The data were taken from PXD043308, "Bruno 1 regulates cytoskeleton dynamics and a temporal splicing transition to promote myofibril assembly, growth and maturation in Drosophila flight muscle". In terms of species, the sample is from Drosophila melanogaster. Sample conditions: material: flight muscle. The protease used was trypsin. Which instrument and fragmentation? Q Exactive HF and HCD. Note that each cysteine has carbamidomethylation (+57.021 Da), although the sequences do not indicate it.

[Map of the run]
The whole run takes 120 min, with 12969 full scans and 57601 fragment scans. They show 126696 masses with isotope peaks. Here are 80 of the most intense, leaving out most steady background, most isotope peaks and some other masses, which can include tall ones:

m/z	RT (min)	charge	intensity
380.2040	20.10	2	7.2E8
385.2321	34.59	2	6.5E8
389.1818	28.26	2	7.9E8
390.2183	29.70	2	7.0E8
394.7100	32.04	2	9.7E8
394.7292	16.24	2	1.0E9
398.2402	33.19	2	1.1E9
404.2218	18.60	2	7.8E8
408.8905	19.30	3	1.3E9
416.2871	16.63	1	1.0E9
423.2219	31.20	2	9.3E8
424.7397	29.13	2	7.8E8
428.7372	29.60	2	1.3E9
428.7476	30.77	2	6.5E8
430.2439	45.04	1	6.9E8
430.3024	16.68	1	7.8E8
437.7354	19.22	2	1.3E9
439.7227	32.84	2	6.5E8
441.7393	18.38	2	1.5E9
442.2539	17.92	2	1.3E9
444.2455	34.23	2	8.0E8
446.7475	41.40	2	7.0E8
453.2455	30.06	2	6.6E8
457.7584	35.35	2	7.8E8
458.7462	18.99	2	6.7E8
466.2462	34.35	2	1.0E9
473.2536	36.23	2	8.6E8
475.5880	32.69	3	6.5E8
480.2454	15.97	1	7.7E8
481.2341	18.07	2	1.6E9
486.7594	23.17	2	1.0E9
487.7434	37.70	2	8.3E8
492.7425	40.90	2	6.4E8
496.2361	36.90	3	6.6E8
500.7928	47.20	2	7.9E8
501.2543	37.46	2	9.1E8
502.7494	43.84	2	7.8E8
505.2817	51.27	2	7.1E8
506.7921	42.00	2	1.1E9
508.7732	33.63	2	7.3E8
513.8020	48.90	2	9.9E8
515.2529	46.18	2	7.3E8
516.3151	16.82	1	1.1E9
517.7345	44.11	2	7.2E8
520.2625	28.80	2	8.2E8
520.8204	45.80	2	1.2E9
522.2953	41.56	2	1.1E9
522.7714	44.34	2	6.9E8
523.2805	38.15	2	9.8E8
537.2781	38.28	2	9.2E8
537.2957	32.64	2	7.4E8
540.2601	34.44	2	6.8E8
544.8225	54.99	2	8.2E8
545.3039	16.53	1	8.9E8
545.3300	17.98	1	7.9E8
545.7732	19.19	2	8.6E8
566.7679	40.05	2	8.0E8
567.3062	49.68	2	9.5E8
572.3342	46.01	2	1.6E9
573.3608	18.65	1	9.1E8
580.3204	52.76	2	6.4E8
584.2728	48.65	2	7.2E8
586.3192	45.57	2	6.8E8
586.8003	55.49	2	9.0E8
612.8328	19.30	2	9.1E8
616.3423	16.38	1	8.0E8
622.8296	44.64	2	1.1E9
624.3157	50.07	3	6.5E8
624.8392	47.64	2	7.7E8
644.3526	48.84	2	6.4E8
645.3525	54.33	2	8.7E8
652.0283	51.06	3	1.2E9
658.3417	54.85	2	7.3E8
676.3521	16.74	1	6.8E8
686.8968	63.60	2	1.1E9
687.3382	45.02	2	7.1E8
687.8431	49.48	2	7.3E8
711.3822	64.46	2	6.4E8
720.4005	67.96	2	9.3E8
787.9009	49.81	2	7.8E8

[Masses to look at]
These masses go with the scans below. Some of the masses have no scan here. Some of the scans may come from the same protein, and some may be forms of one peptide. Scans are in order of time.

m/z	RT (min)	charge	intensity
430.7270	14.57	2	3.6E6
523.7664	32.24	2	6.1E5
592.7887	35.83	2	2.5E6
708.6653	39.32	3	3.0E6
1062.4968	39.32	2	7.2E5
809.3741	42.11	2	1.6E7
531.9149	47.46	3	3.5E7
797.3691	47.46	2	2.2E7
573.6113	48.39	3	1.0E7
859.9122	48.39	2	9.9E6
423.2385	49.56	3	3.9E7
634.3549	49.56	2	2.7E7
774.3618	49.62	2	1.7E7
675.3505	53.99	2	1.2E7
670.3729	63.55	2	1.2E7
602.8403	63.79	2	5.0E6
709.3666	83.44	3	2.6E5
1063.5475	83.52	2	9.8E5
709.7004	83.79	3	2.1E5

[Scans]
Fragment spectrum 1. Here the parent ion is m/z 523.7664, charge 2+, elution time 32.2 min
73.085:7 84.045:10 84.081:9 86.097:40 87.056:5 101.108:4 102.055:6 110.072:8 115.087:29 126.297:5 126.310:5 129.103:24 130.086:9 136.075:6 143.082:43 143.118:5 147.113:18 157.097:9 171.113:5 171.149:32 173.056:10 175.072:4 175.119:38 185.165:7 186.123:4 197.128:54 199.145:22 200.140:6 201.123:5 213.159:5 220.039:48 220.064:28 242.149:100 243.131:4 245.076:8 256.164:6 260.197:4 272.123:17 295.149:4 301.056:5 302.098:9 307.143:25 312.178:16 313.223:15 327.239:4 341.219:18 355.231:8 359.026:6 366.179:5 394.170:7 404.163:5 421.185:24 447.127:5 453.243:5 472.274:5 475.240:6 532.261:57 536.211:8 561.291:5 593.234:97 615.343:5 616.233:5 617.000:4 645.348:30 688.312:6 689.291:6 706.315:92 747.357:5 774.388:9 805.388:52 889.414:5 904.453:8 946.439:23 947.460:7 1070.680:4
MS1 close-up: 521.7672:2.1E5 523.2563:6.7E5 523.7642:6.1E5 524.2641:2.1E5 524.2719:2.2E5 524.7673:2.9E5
Candidate: AAVVLGDNCK
ID confidence: almost certain
Also possible: none found
Assigned peaks: 147.113 -> y1 +K, 307.143 -> y2 +C, 421.185 -> y3 +N, 536.211 -> y4 +D, 593.234 -> y5 +G, 706.315 -> y6 +L, 805.388 -> y7 +V, 904.453 -> y8 +V, 143.082 -> b2 +AA, 242.149 -> b3 +V, 341.219 -> b4 +V, 129.103 -> y1-H2O, 130.086 -> y1-NH3, 404.163 -> y3-NH3, 688.312 -> y6-H2O, 689.291 -> y6-NH3, 115.087 -> a2, 313.223 -> a4, 143.118 -> internal-AV-CO, 171.113 -> internal-AV, 171.149 -> internal-VV-CO, 173.056 -> internal-GD, 185.165 -> internal-VL-CO, 199.145 -> internal-VV, 213.159 -> internal-VL, 447.127 -> internal-GDNC, 84.081 -> Imm-K-NH3, 86.097 -> Imm-L/I, 87.056 -> Imm-N, 101.108 -> Imm-K
Further peaks fit a co-eluting peptide: VGDELGYHR (2+, m/z 523.26): 157.097 -> b2, 175.119 -> y1, 272.123 -> b3, 312.178 -> y2, 475.240 -> y3, 532.261 -> y4, 645.348 -> y5, 774.388 -> y6, 889.414 -> y7, 946.439 -> y8

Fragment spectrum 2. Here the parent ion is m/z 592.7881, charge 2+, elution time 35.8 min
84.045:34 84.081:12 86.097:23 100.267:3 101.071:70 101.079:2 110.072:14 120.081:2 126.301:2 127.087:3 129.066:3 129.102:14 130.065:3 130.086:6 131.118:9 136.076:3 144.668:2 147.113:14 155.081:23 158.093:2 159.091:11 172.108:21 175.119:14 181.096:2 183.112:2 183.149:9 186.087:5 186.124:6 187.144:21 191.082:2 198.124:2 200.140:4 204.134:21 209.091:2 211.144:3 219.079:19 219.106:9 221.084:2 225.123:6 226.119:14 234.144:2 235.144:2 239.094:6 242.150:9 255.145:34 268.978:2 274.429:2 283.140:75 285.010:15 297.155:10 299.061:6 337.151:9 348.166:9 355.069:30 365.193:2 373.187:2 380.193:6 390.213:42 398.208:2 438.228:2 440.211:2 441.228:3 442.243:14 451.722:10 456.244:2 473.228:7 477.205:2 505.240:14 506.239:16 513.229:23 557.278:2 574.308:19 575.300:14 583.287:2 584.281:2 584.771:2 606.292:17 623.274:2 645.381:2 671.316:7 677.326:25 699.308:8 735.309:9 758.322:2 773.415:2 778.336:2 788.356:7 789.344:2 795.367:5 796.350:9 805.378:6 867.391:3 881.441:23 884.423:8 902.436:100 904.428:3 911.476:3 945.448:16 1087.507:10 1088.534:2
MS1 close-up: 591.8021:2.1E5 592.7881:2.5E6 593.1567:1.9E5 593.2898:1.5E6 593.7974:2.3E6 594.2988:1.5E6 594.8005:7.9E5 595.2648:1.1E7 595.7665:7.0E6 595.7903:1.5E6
Candidate: PGQPQATDWGK
ID confidence: almost certain
Also possible: none found
Assigned peaks: 147.113 -> y1 +K, 204.134 -> y2 +G, 390.213 -> y3 +W, 505.240 -> y4 +D, 606.292 -> y5 +T, 677.326 -> y6 +A, 805.378 -> y7 +Q, 902.436 -> y8 +P, 451.722 -> y8++, 1087.507 -> y10 +GQ, 155.081 -> b2 +PG, 283.140 -> b3 +Q, 380.193 -> b4 +P, 795.367 -> b8, 129.102 -> y1-H2O, 130.086 -> y1-NH3, 186.124 -> y2-H2O, 373.187 -> y3-NH3, 788.356 -> y7-NH3, 884.423 -> y8-H2O, 778.336 -> b8-NH3, 127.087 -> a2, 255.145 -> a3, 584.281 -> p-NH3++, 158.093 -> internal-GQ-CO, 186.087 -> internal-GQ, 198.124 -> internal-QP-CO, 226.119 -> internal-QP, 297.155 -> internal-PQA, 513.229 -> internal-PQATD, 699.308 -> internal-PQATDW, 84.045 -> Imm-Q-NH3, 84.081 -> Imm-K-NH3, 101.071 -> Imm-Q, 159.091 -> Imm-W

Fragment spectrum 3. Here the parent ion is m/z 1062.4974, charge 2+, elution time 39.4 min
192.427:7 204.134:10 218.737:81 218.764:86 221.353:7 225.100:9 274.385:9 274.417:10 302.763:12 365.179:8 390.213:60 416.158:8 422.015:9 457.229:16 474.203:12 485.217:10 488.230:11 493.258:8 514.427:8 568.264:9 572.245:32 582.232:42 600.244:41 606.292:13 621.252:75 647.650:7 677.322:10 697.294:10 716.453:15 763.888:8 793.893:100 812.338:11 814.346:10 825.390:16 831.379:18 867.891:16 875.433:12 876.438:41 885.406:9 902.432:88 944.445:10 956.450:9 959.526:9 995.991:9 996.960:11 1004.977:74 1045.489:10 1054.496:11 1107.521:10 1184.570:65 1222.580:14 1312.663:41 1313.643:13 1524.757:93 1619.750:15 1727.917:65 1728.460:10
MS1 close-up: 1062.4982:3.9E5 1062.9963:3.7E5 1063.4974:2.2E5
Relative to scan 2, the neutral mass is about 939.42 Da heavier. Recurring here: that scan's y2, y3, y5, y6 and y8.
Candidate: DPYSHPDKPGQPQATDWGK
ID confidence: almost certain
Also possible: none found
Assigned peaks: 204.134 -> y2 +GK, 390.213 -> y3 +W, 606.292 -> y5 +TD, 677.322 -> y6 +A, 902.432 -> y8 +PQ, 1184.570 -> y11 +PGQ, 1312.663 -> y12 +K, 1524.757 -> y14 +PD, 956.450 -> y17++ +YSH, 1004.977 -> y18++ +P, 600.244 -> b5, 697.294 -> b6 +P, 1619.750 -> b15, 867.891 -> b16++ +D, 885.406 -> y8-NH3, 582.232 -> b5-H2O, 572.245 -> a5, 225.100 -> internal-SH, 485.217 -> internal-PYSH

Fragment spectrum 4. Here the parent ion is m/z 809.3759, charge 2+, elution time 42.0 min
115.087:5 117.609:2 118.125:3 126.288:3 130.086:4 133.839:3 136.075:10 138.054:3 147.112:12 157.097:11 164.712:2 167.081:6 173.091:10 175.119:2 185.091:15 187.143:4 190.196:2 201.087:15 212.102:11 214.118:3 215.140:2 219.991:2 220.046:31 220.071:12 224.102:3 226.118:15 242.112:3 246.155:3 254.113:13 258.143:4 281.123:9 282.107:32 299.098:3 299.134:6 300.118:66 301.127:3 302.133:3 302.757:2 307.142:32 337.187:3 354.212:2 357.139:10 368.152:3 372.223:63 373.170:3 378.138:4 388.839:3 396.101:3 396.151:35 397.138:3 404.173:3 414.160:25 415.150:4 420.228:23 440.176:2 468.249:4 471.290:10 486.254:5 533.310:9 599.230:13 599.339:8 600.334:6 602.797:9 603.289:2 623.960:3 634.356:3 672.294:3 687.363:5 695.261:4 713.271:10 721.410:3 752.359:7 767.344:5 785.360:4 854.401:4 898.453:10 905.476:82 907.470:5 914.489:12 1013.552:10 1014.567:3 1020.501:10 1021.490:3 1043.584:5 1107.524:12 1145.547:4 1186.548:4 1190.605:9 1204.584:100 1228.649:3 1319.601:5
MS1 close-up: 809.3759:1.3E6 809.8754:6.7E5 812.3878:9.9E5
Candidate: GGPSDPSDPSSTIICK
ID confidence: almost certain
Also possible: none found
Assigned peaks: 147.112 -> y1 +K, 307.142 -> y2 +C, 420.228 -> y3 +I, 533.310 -> y4 +I, 634.356 -> y5 +T, 905.476 -> y8 +PSS, 1020.501 -> y9 +D, 1107.524 -> y10 +S, 1204.584 -> y11 +P, 602.797 -> y11++, 1319.601 -> y12 +D, 752.359 -> y14++ +PS, 212.102 -> b3 +GGP, 299.134 -> b4 +S, 414.160 -> b5 +D, 713.271 -> b8 +PSD, 130.086 -> y1-NH3, 281.123 -> b4-H2O, 396.151 -> b5-H2O, 695.261 -> b8-H2O, 157.097 -> internal-PS-CO, 167.081 -> internal-PS-H2O, 185.091 -> internal-PS, 187.143 -> internal-TI-CO, 215.140 -> internal-TI, 224.102 -> internal-GPS-H2O, 242.112 -> internal-GPS, 282.107 -> internal-PSD-H2O, 300.118 -> internal-PSD, 357.139 -> internal-GPSD, 373.170 -> internal-PSST, 486.254 -> internal-PSSTI, 599.230 -> internal-PSDPSD, 599.339 -> internal-PSSTII

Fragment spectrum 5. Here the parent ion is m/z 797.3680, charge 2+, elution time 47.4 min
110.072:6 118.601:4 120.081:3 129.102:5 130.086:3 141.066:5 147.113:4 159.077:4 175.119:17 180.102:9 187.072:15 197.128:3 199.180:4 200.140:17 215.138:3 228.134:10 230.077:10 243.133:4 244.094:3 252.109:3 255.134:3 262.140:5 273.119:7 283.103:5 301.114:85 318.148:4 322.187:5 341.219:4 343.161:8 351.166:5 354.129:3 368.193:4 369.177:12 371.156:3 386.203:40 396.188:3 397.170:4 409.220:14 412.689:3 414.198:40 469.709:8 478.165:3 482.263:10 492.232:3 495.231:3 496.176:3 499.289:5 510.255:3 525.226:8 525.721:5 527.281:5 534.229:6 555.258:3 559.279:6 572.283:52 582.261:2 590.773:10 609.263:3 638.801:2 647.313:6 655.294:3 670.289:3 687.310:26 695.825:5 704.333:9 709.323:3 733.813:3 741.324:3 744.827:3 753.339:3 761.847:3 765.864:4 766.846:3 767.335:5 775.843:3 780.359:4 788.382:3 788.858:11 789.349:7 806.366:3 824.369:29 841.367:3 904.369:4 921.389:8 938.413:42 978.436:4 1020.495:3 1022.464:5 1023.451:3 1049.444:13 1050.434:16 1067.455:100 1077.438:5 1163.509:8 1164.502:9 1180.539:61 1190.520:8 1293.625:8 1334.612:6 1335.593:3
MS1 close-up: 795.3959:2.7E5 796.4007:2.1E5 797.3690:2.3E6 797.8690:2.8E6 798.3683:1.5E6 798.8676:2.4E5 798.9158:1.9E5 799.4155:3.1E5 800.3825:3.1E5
Candidate: ADNLIENHDYSFR
ID confidence: almost certain
Also possible: none found
Assigned peaks: 175.119 -> y1 +R, 322.187 -> y2 +F, 409.220 -> y3 +S, 572.283 -> y4 +Y, 687.310 -> y5 +D, 824.369 -> y6 +H, 412.689 -> y6++, 938.413 -> y7 +N, 469.709 -> y7++, 1067.455 -> y8 +E, 534.229 -> y8++, 1180.539 -> y9 +I, 590.773 -> y9++, 1293.625 -> y10 +L, 647.313 -> y10++, 704.333 -> y11++ +N, 761.847 -> y12++ +D, 187.072 -> b2 +AD, 301.114 -> b3 +N, 414.198 -> b4 +L, 527.281 -> b5 +I, 1022.464 -> b9, 555.258 -> y4-NH3, 670.289 -> y5-NH3, 806.366 -> y6-H2O, 921.389 -> y7-NH3, 1049.444 -> y8-H2O, 1050.434 -> y8-NH3, 525.226 -> y8-H2O++, 525.721 -> y8-NH3++, 1163.509 -> y9-NH3, 582.261 -> y9-NH3++, 638.801 -> y10-NH3++, 695.825 -> y11-NH3++, 283.103 -> b3-H2O, 396.188 -> b4-H2O, 397.170 -> b4-NH3, 510.255 -> b5-NH3, 753.339 -> b7-NH3, 159.077 -> a2, 273.119 -> a3, 386.203 -> a4, 499.289 -> a5, 788.858 -> p-NH3++, 200.140 -> internal-NL-CO, 215.138 -> internal-IE-CO, 228.134 -> internal-NL, 230.077 -> internal-DN, 243.133 -> internal-IE, 244.094 -> internal-EN, 252.109 -> internal-NH, 341.219 -> internal-NLI, 343.161 -> internal-DNL, 496.176 -> internal-ENHD, 110.072 -> Imm-H, 120.081 -> Imm-F

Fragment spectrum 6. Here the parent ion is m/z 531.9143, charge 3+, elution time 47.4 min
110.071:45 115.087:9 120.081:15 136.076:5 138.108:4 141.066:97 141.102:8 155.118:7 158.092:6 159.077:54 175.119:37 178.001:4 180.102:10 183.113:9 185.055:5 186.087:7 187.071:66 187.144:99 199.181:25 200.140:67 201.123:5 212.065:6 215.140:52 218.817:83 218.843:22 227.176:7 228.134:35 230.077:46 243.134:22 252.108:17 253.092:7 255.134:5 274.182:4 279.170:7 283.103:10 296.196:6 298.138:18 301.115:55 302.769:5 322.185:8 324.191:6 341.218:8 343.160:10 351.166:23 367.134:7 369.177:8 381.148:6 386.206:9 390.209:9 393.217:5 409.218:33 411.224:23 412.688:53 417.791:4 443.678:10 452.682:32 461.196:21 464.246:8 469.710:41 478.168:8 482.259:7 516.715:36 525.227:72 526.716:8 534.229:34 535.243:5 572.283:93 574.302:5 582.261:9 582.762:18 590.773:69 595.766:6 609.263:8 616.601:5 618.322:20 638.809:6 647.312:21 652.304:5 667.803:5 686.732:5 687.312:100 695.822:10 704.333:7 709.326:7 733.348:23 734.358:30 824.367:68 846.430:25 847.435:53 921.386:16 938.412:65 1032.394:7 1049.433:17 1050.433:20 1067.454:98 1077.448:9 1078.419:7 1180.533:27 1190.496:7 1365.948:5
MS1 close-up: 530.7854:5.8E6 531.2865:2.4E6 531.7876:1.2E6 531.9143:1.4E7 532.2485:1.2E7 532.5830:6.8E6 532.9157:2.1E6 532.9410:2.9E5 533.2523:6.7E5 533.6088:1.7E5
The same neutral mass as scan 5, at another charge and at about the same time. Recurring here: scan 5's y7, y7++, y8, y8++, y9, y9++, y10++ and y11++.
Candidate: ADNLIENHDYSFR
ID confidence: almost certain
Also possible: none found
Assigned peaks: 175.119 -> y1 +R, 322.185 -> y2 +F, 409.218 -> y3 +S, 572.283 -> y4 +Y, 687.312 -> y5 +D, 824.367 -> y6 +H, 412.688 -> y6++, 938.412 -> y7 +N, 469.710 -> y7++, 1067.454 -> y8 +E, 534.229 -> y8++, 1180.533 -> y9 +I, 590.773 -> y9++, 647.312 -> y10++ +L, 704.333 -> y11++ +N, 187.071 -> b2 +AD, 301.115 -> b3 +N, 158.092 -> y1-NH3, 921.386 -> y7-NH3, 461.196 -> y7-NH3++, 1050.433 -> y8-NH3, 525.227 -> y8-H2O++, 582.261 -> y9-NH3++, 638.809 -> y10-NH3++, 695.822 -> y11-NH3++, 283.103 -> b3-H2O, 159.077 -> a2, 199.181 -> internal-LI-CO, 200.140 -> internal-NL-CO, 215.140 -> internal-IE-CO, 227.176 -> internal-LI, 228.134 -> internal-NL, 230.077 -> internal-DN, 243.134 -> internal-IE, 252.108 -> internal-NH, 253.092 -> internal-HD, 341.218 -> internal-NLI, 343.160 -> internal-DNL, 367.134 -> internal-NHD, 110.071 -> Imm-H, 120.081 -> Imm-F, 136.076 -> Imm-Y

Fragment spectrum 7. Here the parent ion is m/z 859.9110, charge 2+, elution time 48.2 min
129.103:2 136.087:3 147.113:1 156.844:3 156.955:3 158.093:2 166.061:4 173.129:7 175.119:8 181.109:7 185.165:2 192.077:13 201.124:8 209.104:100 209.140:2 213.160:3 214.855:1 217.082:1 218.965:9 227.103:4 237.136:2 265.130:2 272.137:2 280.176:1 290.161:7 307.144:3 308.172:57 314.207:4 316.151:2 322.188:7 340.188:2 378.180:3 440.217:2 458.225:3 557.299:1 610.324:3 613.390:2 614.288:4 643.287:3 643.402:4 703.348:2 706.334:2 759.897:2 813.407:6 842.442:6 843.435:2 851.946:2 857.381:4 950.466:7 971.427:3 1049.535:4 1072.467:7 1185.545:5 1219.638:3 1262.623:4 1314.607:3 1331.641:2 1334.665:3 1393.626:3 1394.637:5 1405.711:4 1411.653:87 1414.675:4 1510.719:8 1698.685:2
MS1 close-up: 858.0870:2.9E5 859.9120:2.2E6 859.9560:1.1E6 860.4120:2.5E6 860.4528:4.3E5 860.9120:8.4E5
Candidate: AHVPELTNGGEYEFR
ID confidence: almost certain
Also possible: none found
Assigned peaks: 175.119 -> y1 +R, 322.188 -> y2 +F, 614.288 -> y4 +YE, 857.381 -> y7 +GGE, 971.427 -> y8 +N, 1072.467 -> y9 +T, 1185.545 -> y10 +L, 1314.607 -> y11 +E, 1411.653 -> y12 +P, 706.334 -> y12++, 1510.719 -> y13 +V, 209.104 -> b2 +AH, 308.172 -> b3 +V, 158.093 -> y1-NH3, 1394.637 -> y12-NH3, 290.161 -> b3-H2O, 181.109 -> a2, 280.176 -> a3, 209.140 -> internal-HV-CO, 227.103 -> internal-PE, 237.136 -> internal-HV, 340.188 -> internal-PEL, 458.225 -> internal-ELTN

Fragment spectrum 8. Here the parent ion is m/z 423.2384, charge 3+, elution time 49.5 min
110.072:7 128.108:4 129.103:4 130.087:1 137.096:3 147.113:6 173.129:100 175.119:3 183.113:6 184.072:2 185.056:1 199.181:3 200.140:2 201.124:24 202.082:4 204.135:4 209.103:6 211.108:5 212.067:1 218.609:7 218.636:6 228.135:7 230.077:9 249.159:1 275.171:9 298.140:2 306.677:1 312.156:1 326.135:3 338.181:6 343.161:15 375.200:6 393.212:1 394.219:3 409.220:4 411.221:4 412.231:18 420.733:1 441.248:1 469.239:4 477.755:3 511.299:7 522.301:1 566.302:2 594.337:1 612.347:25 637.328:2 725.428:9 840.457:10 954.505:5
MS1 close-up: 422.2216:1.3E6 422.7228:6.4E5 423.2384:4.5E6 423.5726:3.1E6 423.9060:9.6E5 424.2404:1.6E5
Candidate: SLLNDITVHAGK
ID confidence: almost certain
Also possible: none found
Assigned peaks: 147.113 -> y1 +K, 204.135 -> y2 +G, 275.171 -> y3 +A, 412.231 -> y4 +H, 511.299 -> y5 +V, 612.347 -> y6 +T, 306.677 -> y6++, 725.428 -> y7 +I, 840.457 -> y8 +D, 420.733 -> y8++, 954.505 -> y9 +N, 477.755 -> y9++, 201.124 -> b2 +SL, 129.103 -> y1-H2O, 130.087 -> y1-NH3, 394.219 -> y4-H2O, 594.337 -> y6-H2O, 469.239 -> y9-NH3++, 183.113 -> b2-H2O, 411.221 -> b4-NH3, 173.129 -> a2, 200.140 -> internal-LN-CO, 202.082 -> internal-ND-CO, 209.103 -> internal-HA, 228.135 -> internal-LN, 230.077 -> internal-ND, 338.181 -> internal-TVH, 343.161 -> internal-LND, 409.220 -> internal-TVHA, 110.072 -> Imm-H

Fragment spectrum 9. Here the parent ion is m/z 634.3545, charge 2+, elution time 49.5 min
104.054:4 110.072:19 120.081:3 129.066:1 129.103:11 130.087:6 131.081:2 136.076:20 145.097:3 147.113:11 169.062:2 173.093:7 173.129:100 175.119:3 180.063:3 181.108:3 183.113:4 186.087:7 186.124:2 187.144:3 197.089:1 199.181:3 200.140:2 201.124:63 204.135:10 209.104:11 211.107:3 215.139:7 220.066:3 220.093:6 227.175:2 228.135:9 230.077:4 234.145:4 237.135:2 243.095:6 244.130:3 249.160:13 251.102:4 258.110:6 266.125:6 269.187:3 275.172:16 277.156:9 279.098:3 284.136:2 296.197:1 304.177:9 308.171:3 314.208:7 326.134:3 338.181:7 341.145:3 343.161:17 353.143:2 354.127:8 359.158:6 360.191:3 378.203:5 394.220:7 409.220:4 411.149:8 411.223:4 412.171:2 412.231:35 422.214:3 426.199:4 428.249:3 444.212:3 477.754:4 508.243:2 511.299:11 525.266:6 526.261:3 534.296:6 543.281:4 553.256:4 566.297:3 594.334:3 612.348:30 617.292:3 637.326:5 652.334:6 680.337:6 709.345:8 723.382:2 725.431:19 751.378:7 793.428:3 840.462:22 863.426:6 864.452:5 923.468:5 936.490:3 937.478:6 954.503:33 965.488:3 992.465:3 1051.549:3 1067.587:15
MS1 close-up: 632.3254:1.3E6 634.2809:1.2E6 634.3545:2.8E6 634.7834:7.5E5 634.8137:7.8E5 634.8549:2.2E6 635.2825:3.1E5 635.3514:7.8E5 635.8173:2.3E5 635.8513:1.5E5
The same neutral mass as scan 8, at another charge and at about the same time. The peaks in common include scan 8's y3, y4, y5, y6, y7, y8, y9 and y9++.
Candidate: SLLNDITVHAGK
ID confidence: almost certain
Also possible: none found
Assigned peaks: 147.113 -> y1 +K, 204.135 -> y2 +G, 275.172 -> y3 +A, 412.231 -> y4 +H, 511.299 -> y5 +V, 612.348 -> y6 +T, 725.431 -> y7 +I, 840.462 -> y8 +D, 954.503 -> y9 +N, 477.754 -> y9++, 1067.587 -> y10 +L, 534.296 -> y10++, 201.124 -> b2 +SL, 314.208 -> b3 +L, 428.249 -> b4 +N, 543.281 -> b5 +D, 129.103 -> y1-H2O, 130.087 -> y1-NH3, 186.124 -> y2-H2O, 394.220 -> y4-H2O, 594.334 -> y6-H2O, 936.490 -> y9-H2O, 937.478 -> y9-NH3, 183.113 -> b2-H2O, 296.197 -> b3-H2O, 411.223 -> b4-NH3, 525.266 -> b5-H2O, 173.129 -> a2, 129.066 -> internal-AG, 181.108 -> internal-HA-CO, 187.144 -> internal-IT-CO, 199.181 -> internal-LL-CO, 200.140 -> internal-LN-CO, 209.104 -> internal-HA, 215.139 -> internal-IT, 227.175 -> internal-LL, 228.135 -> internal-LN, 230.077 -> internal-ND, 237.135 -> internal-VH, 266.125 -> internal-HAG, 308.171 -> internal-VHA, 338.181 -> internal-TVH, 343.161 -> internal-LND, 409.220 -> internal-TVHA, 444.212 -> internal-NDIT, 110.072 -> Imm-H

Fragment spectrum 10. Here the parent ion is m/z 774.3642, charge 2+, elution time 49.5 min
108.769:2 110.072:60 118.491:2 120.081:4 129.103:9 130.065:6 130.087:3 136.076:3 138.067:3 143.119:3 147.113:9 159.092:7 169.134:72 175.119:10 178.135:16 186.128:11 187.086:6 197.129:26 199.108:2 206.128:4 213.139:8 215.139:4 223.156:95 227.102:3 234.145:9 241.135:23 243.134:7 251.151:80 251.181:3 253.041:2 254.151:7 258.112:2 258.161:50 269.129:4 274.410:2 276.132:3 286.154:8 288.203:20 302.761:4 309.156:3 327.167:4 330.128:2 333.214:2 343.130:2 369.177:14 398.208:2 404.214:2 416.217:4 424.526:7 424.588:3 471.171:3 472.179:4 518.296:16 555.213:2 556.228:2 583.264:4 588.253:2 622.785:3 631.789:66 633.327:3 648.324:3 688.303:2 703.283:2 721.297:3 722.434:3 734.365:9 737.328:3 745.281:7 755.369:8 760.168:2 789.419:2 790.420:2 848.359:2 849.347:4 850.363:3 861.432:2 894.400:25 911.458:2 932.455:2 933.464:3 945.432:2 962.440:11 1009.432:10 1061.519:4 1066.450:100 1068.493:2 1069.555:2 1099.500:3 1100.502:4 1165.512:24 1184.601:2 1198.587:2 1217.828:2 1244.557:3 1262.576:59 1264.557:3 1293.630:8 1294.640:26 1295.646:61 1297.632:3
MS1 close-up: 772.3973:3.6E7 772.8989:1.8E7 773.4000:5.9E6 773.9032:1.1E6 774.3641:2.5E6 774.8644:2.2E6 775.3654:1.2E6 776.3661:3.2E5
Candidate: WVPVGDCTDTEIR
ID confidence: almost certain
Also possible: none found
Assigned peaks: 175.119 -> y1 +R, 288.203 -> y2 +I, 518.296 -> y4 +TE, 633.327 -> y5 +D, 734.365 -> y6 +T, 894.400 -> y7 +C, 1009.432 -> y8 +D, 1066.450 -> y9 +G, 1165.512 -> y10 +V, 583.264 -> y10++, 1262.576 -> y11 +P, 631.789 -> y11++, 286.154 -> b2 +WV, 1244.557 -> y11-H2O, 622.785 -> y11-H2O++, 258.161 -> a2, 254.151 -> internal-PVG, 369.177 -> internal-PVGD, 159.092 -> Imm-W

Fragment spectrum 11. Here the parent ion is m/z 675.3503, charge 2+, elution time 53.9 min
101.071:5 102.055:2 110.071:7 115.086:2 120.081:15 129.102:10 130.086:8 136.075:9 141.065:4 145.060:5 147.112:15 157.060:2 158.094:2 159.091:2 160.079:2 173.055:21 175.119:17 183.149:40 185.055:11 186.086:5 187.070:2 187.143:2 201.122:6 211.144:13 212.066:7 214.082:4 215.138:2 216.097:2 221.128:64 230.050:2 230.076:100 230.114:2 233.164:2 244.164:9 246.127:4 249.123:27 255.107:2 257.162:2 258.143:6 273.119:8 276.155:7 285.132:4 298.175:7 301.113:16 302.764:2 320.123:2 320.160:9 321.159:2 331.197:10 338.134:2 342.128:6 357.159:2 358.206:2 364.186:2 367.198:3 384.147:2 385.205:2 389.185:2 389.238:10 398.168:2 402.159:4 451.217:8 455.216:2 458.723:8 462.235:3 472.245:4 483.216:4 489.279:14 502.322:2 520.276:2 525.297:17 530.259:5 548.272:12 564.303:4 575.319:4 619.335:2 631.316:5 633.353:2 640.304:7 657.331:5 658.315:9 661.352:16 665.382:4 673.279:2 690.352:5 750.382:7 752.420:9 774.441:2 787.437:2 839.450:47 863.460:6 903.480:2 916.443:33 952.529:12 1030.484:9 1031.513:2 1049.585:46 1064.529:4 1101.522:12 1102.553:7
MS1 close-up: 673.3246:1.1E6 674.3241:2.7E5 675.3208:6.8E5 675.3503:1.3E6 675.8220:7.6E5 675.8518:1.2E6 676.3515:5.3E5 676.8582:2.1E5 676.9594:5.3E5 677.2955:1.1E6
Candidate: DGGAPISSYIIEK
ID confidence: almost certain
Also possible: none found
Assigned peaks: 147.112 -> y1 +K, 276.155 -> y2 +E, 389.238 -> y3 +I, 502.322 -> y4 +I, 665.382 -> y5 +Y, 752.420 -> y6 +S, 839.450 -> y7 +S, 952.529 -> y8 +I, 1049.585 -> y9 +P, 525.297 -> y9++, 173.055 -> b2 +DG, 230.076 -> b3 +G, 301.113 -> b4 +A, 398.168 -> b5 +P, 129.102 -> y1-H2O, 130.086 -> y1-NH3, 258.143 -> y2-H2O, 212.066 -> b3-H2O, 145.060 -> a2, 273.119 -> a4, 186.086 -> internal-GGA, 298.175 -> internal-PIS, 320.123 -> internal-SSY-H2O, 338.134 -> internal-SSY, 364.186 -> internal-SYI, 385.205 -> internal-PISS, 451.217 -> internal-ISSY, 548.272 -> internal-PISSY, 661.352 -> internal-PISSYI, 102.055 -> Imm-E, 136.075 -> Imm-Y

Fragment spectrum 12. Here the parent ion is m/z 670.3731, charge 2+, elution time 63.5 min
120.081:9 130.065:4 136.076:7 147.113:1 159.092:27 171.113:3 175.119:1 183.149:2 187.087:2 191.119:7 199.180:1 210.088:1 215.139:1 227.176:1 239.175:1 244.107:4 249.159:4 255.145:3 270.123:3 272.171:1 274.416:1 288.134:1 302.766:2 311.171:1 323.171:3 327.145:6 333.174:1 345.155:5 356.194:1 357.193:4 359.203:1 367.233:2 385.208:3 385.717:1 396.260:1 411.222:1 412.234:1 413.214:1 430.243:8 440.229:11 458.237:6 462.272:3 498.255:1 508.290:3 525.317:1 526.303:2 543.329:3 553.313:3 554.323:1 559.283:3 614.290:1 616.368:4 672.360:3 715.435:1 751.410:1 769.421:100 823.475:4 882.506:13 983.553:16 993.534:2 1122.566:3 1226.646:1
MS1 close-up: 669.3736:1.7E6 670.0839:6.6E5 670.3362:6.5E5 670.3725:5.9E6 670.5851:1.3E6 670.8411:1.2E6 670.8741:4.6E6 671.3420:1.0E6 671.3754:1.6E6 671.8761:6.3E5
Candidate: LGWTLPIEASPR
ID confidence: almost certain
Also possible: none found
Assigned peaks: 175.119 -> y1 +R, 272.171 -> y2 +P, 359.203 -> y3 +S, 430.243 -> y4 +A, 559.283 -> y5 +E, 672.360 -> y6 +I, 769.421 -> y7 +P, 882.506 -> y8 +L, 983.553 -> y9 +T, 1226.646 -> y11 +GW, 171.113 -> b2 +LG, 357.193 -> b3 +W, 458.237 -> b4 +T, 255.145 -> y2-NH3, 412.234 -> y4-H2O, 413.214 -> y4-NH3, 751.410 -> y7-H2O, 440.229 -> b4-H2O, 553.313 -> b5-H2O, 215.139 -> internal-TL, 244.107 -> internal-GW, 270.123 -> internal-WT-H2O, 288.134 -> internal-WT, 327.145 -> internal-GWT-H2O, 345.155 -> internal-GWT, 411.222 -> internal-PIEA, 498.255 -> internal-PIEAS, 159.092 -> Imm-W

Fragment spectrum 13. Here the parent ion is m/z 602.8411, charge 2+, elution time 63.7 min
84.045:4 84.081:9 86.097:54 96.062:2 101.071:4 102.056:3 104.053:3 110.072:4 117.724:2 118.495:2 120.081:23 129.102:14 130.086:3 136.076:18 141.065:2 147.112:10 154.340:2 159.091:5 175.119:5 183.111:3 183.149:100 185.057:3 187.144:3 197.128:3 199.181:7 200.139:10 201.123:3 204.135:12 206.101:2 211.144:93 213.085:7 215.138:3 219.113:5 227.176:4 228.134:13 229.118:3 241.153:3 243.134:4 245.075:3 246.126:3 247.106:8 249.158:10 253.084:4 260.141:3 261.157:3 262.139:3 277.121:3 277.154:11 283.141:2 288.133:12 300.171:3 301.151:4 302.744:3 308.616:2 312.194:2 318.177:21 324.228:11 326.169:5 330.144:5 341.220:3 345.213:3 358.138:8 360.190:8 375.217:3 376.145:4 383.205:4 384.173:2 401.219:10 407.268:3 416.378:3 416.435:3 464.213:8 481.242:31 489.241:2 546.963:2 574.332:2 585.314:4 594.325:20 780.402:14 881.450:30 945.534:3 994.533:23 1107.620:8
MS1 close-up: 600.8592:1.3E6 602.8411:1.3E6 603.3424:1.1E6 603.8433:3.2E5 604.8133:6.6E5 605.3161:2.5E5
Candidate: PLITWLYNGK
ID confidence: almost certain
Also possible: none found
Assigned peaks: 147.112 -> y1 +K, 204.135 -> y2 +G, 318.177 -> y3 +N, 481.242 -> y4 +Y, 594.325 -> y5 +L, 780.402 -> y6 +W, 881.450 -> y7 +T, 994.533 -> y8 +I, 1107.620 -> y9 +L, 211.144 -> b2 +PL, 324.228 -> b3 +I, 129.102 -> y1-H2O, 130.086 -> y1-NH3, 301.151 -> y3-NH3, 464.213 -> y4-NH3, 407.268 -> b4-H2O, 183.149 -> a2, 187.144 -> internal-IT-CO, 197.128 -> internal-IT-H2O, 199.181 -> internal-LI-CO, 215.138 -> internal-IT, 227.176 -> internal-LI, 249.158 -> internal-LY-CO, 260.141 -> internal-TW-CO, 277.154 -> internal-LY, 288.133 -> internal-TW, 300.171 -> internal-WL, 383.205 -> internal-ITW-H2O, 401.219 -> internal-ITW, 84.081 -> Imm-K-NH3, 86.097 -> Imm-L/I, 136.076 -> Imm-Y, 159.091 -> Imm-W

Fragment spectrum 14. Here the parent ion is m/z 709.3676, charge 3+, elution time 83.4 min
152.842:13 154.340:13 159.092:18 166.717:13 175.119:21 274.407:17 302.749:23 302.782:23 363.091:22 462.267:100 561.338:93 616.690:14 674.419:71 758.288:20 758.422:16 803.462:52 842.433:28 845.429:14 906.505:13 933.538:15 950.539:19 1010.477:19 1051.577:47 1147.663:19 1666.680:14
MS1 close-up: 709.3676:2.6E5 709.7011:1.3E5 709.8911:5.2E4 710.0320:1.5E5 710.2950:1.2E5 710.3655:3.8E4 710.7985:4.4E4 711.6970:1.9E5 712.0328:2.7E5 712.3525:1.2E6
Candidate: GESGLFQNELTFEIVSSLR
ID confidence: highly likely
Also possible: none found
Assigned peaks: 175.119 -> y1 +R, 462.267 -> y4 +SSL, 561.338 -> y5 +V, 674.419 -> y6 +I, 803.462 -> y7 +E, 950.539 -> y8 +F, 1051.577 -> y9 +T

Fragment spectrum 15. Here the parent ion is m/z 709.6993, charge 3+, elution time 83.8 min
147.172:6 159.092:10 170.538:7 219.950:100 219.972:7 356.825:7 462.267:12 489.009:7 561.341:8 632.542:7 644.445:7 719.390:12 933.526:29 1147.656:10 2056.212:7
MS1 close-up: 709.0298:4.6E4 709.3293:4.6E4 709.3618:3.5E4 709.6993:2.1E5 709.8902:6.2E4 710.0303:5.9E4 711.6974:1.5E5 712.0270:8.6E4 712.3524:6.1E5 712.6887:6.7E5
Candidate: GESGLFQNELTFEIVSSLR at M+1
ID confidence: about even
Also possible: none found
Assigned peaks: 462.267 -> y4, 561.341 -> y5 +V, 1147.656 -> y10-NH3

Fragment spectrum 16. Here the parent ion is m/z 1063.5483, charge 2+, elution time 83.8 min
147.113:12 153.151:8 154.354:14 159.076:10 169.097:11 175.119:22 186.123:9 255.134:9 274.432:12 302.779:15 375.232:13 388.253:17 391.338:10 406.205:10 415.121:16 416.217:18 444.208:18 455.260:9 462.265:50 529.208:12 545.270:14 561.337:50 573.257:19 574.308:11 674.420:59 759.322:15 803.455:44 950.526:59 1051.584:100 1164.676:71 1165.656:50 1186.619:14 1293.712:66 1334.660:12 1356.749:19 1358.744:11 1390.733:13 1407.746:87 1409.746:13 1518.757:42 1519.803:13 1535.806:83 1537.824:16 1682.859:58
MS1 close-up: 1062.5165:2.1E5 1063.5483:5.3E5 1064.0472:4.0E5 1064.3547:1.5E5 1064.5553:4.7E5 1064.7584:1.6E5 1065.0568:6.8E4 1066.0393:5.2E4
The same neutral mass as scan 14, at another charge and at about the same time. Recurring here: that scan's y1, y4, y5, y6, y7, y8 and y9.
Candidate: GESGLFQNELTFEIVSSLR
ID confidence: almost certain
Also possible: none found
Assigned peaks: 175.119 -> y1 +R, 375.232 -> y3 +SL, 462.265 -> y4 +S, 561.337 -> y5 +V, 674.420 -> y6 +I, 803.455 -> y7 +E, 950.526 -> y8 +F, 1051.584 -> y9 +T, 1164.676 -> y10 +L, 1293.712 -> y11 +E, 1407.746 -> y12 +N, 1535.806 -> y13 +Q, 1682.859 -> y14 +F, 444.208 -> b5, 1390.733 -> y12-NH3, 1518.757 -> y13-NH3, 573.257 -> b6-H2O, 159.076 -> a2, 416.217 -> a5

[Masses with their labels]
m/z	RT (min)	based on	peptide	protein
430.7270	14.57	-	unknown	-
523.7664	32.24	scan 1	AAVVLGDNCK	Bent, isoform I (L0MN91)
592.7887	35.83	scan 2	PGQPQATDWGK	Bent, isoform I (L0MN91)
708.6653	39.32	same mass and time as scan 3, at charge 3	DPYSHPDKPGQPQATDWGK	Bent, isoform I (L0MN91)
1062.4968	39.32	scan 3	DPYSHPDKPGQPQATDWGK	Bent, isoform I (L0MN91)
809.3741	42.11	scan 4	GGPSDPSDPSSTIICK	Bent, isoform I (L0MN91)
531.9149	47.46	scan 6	ADNLIENHDYSFR	Bent, isoform I (L0MN91)
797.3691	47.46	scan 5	ADNLIENHDYSFR	Bent, isoform I (L0MN91)
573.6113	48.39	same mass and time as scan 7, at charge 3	AHVPELTNGGEYEFR	Bent, isoform I (L0MN91)
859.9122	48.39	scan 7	AHVPELTNGGEYEFR	Bent, isoform I (L0MN91)
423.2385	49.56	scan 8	SLLNDITVHAGK	Bent, isoform I (L0MN91)
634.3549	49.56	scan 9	SLLNDITVHAGK	Bent, isoform I (L0MN91)
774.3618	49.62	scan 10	WVPVGDCTDTEIR	Bent, isoform I (L0MN91)
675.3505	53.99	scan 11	DGGAPISSYIIEK	Bent, isoform I (L0MN91)
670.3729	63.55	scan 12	LGWTLPIEASPR	Bent, isoform I (L0MN91)
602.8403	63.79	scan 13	PLITWLYNGK	Bent, isoform I (L0MN91)
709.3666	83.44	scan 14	GESGLFQNELTFEIVSSLR	Bent, isoform I (L0MN91)
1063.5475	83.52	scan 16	GESGLFQNELTFEIVSSLR	Bent, isoform I (L0MN91)
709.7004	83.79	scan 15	GESGLFQNELTFEIVSSLR at M+1 (uncertain)	Bent, isoform I (L0MN91), if the peptide is right

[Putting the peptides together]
- Scans 1, 2, 3, 4, 5, 6, 7, 8, 9, 10, 11, 12, 13, 14 and 16: 12 peptides of Bent, isoform I (bt, L0MN91). These scans cover residues 5350-5375, 5398-5416, 5429-5441, 5451-5475, 5482-5497, 5508-5519, 5521-5542 and 5550-5568 of its 8866 residues. Scan 15 may belong here too.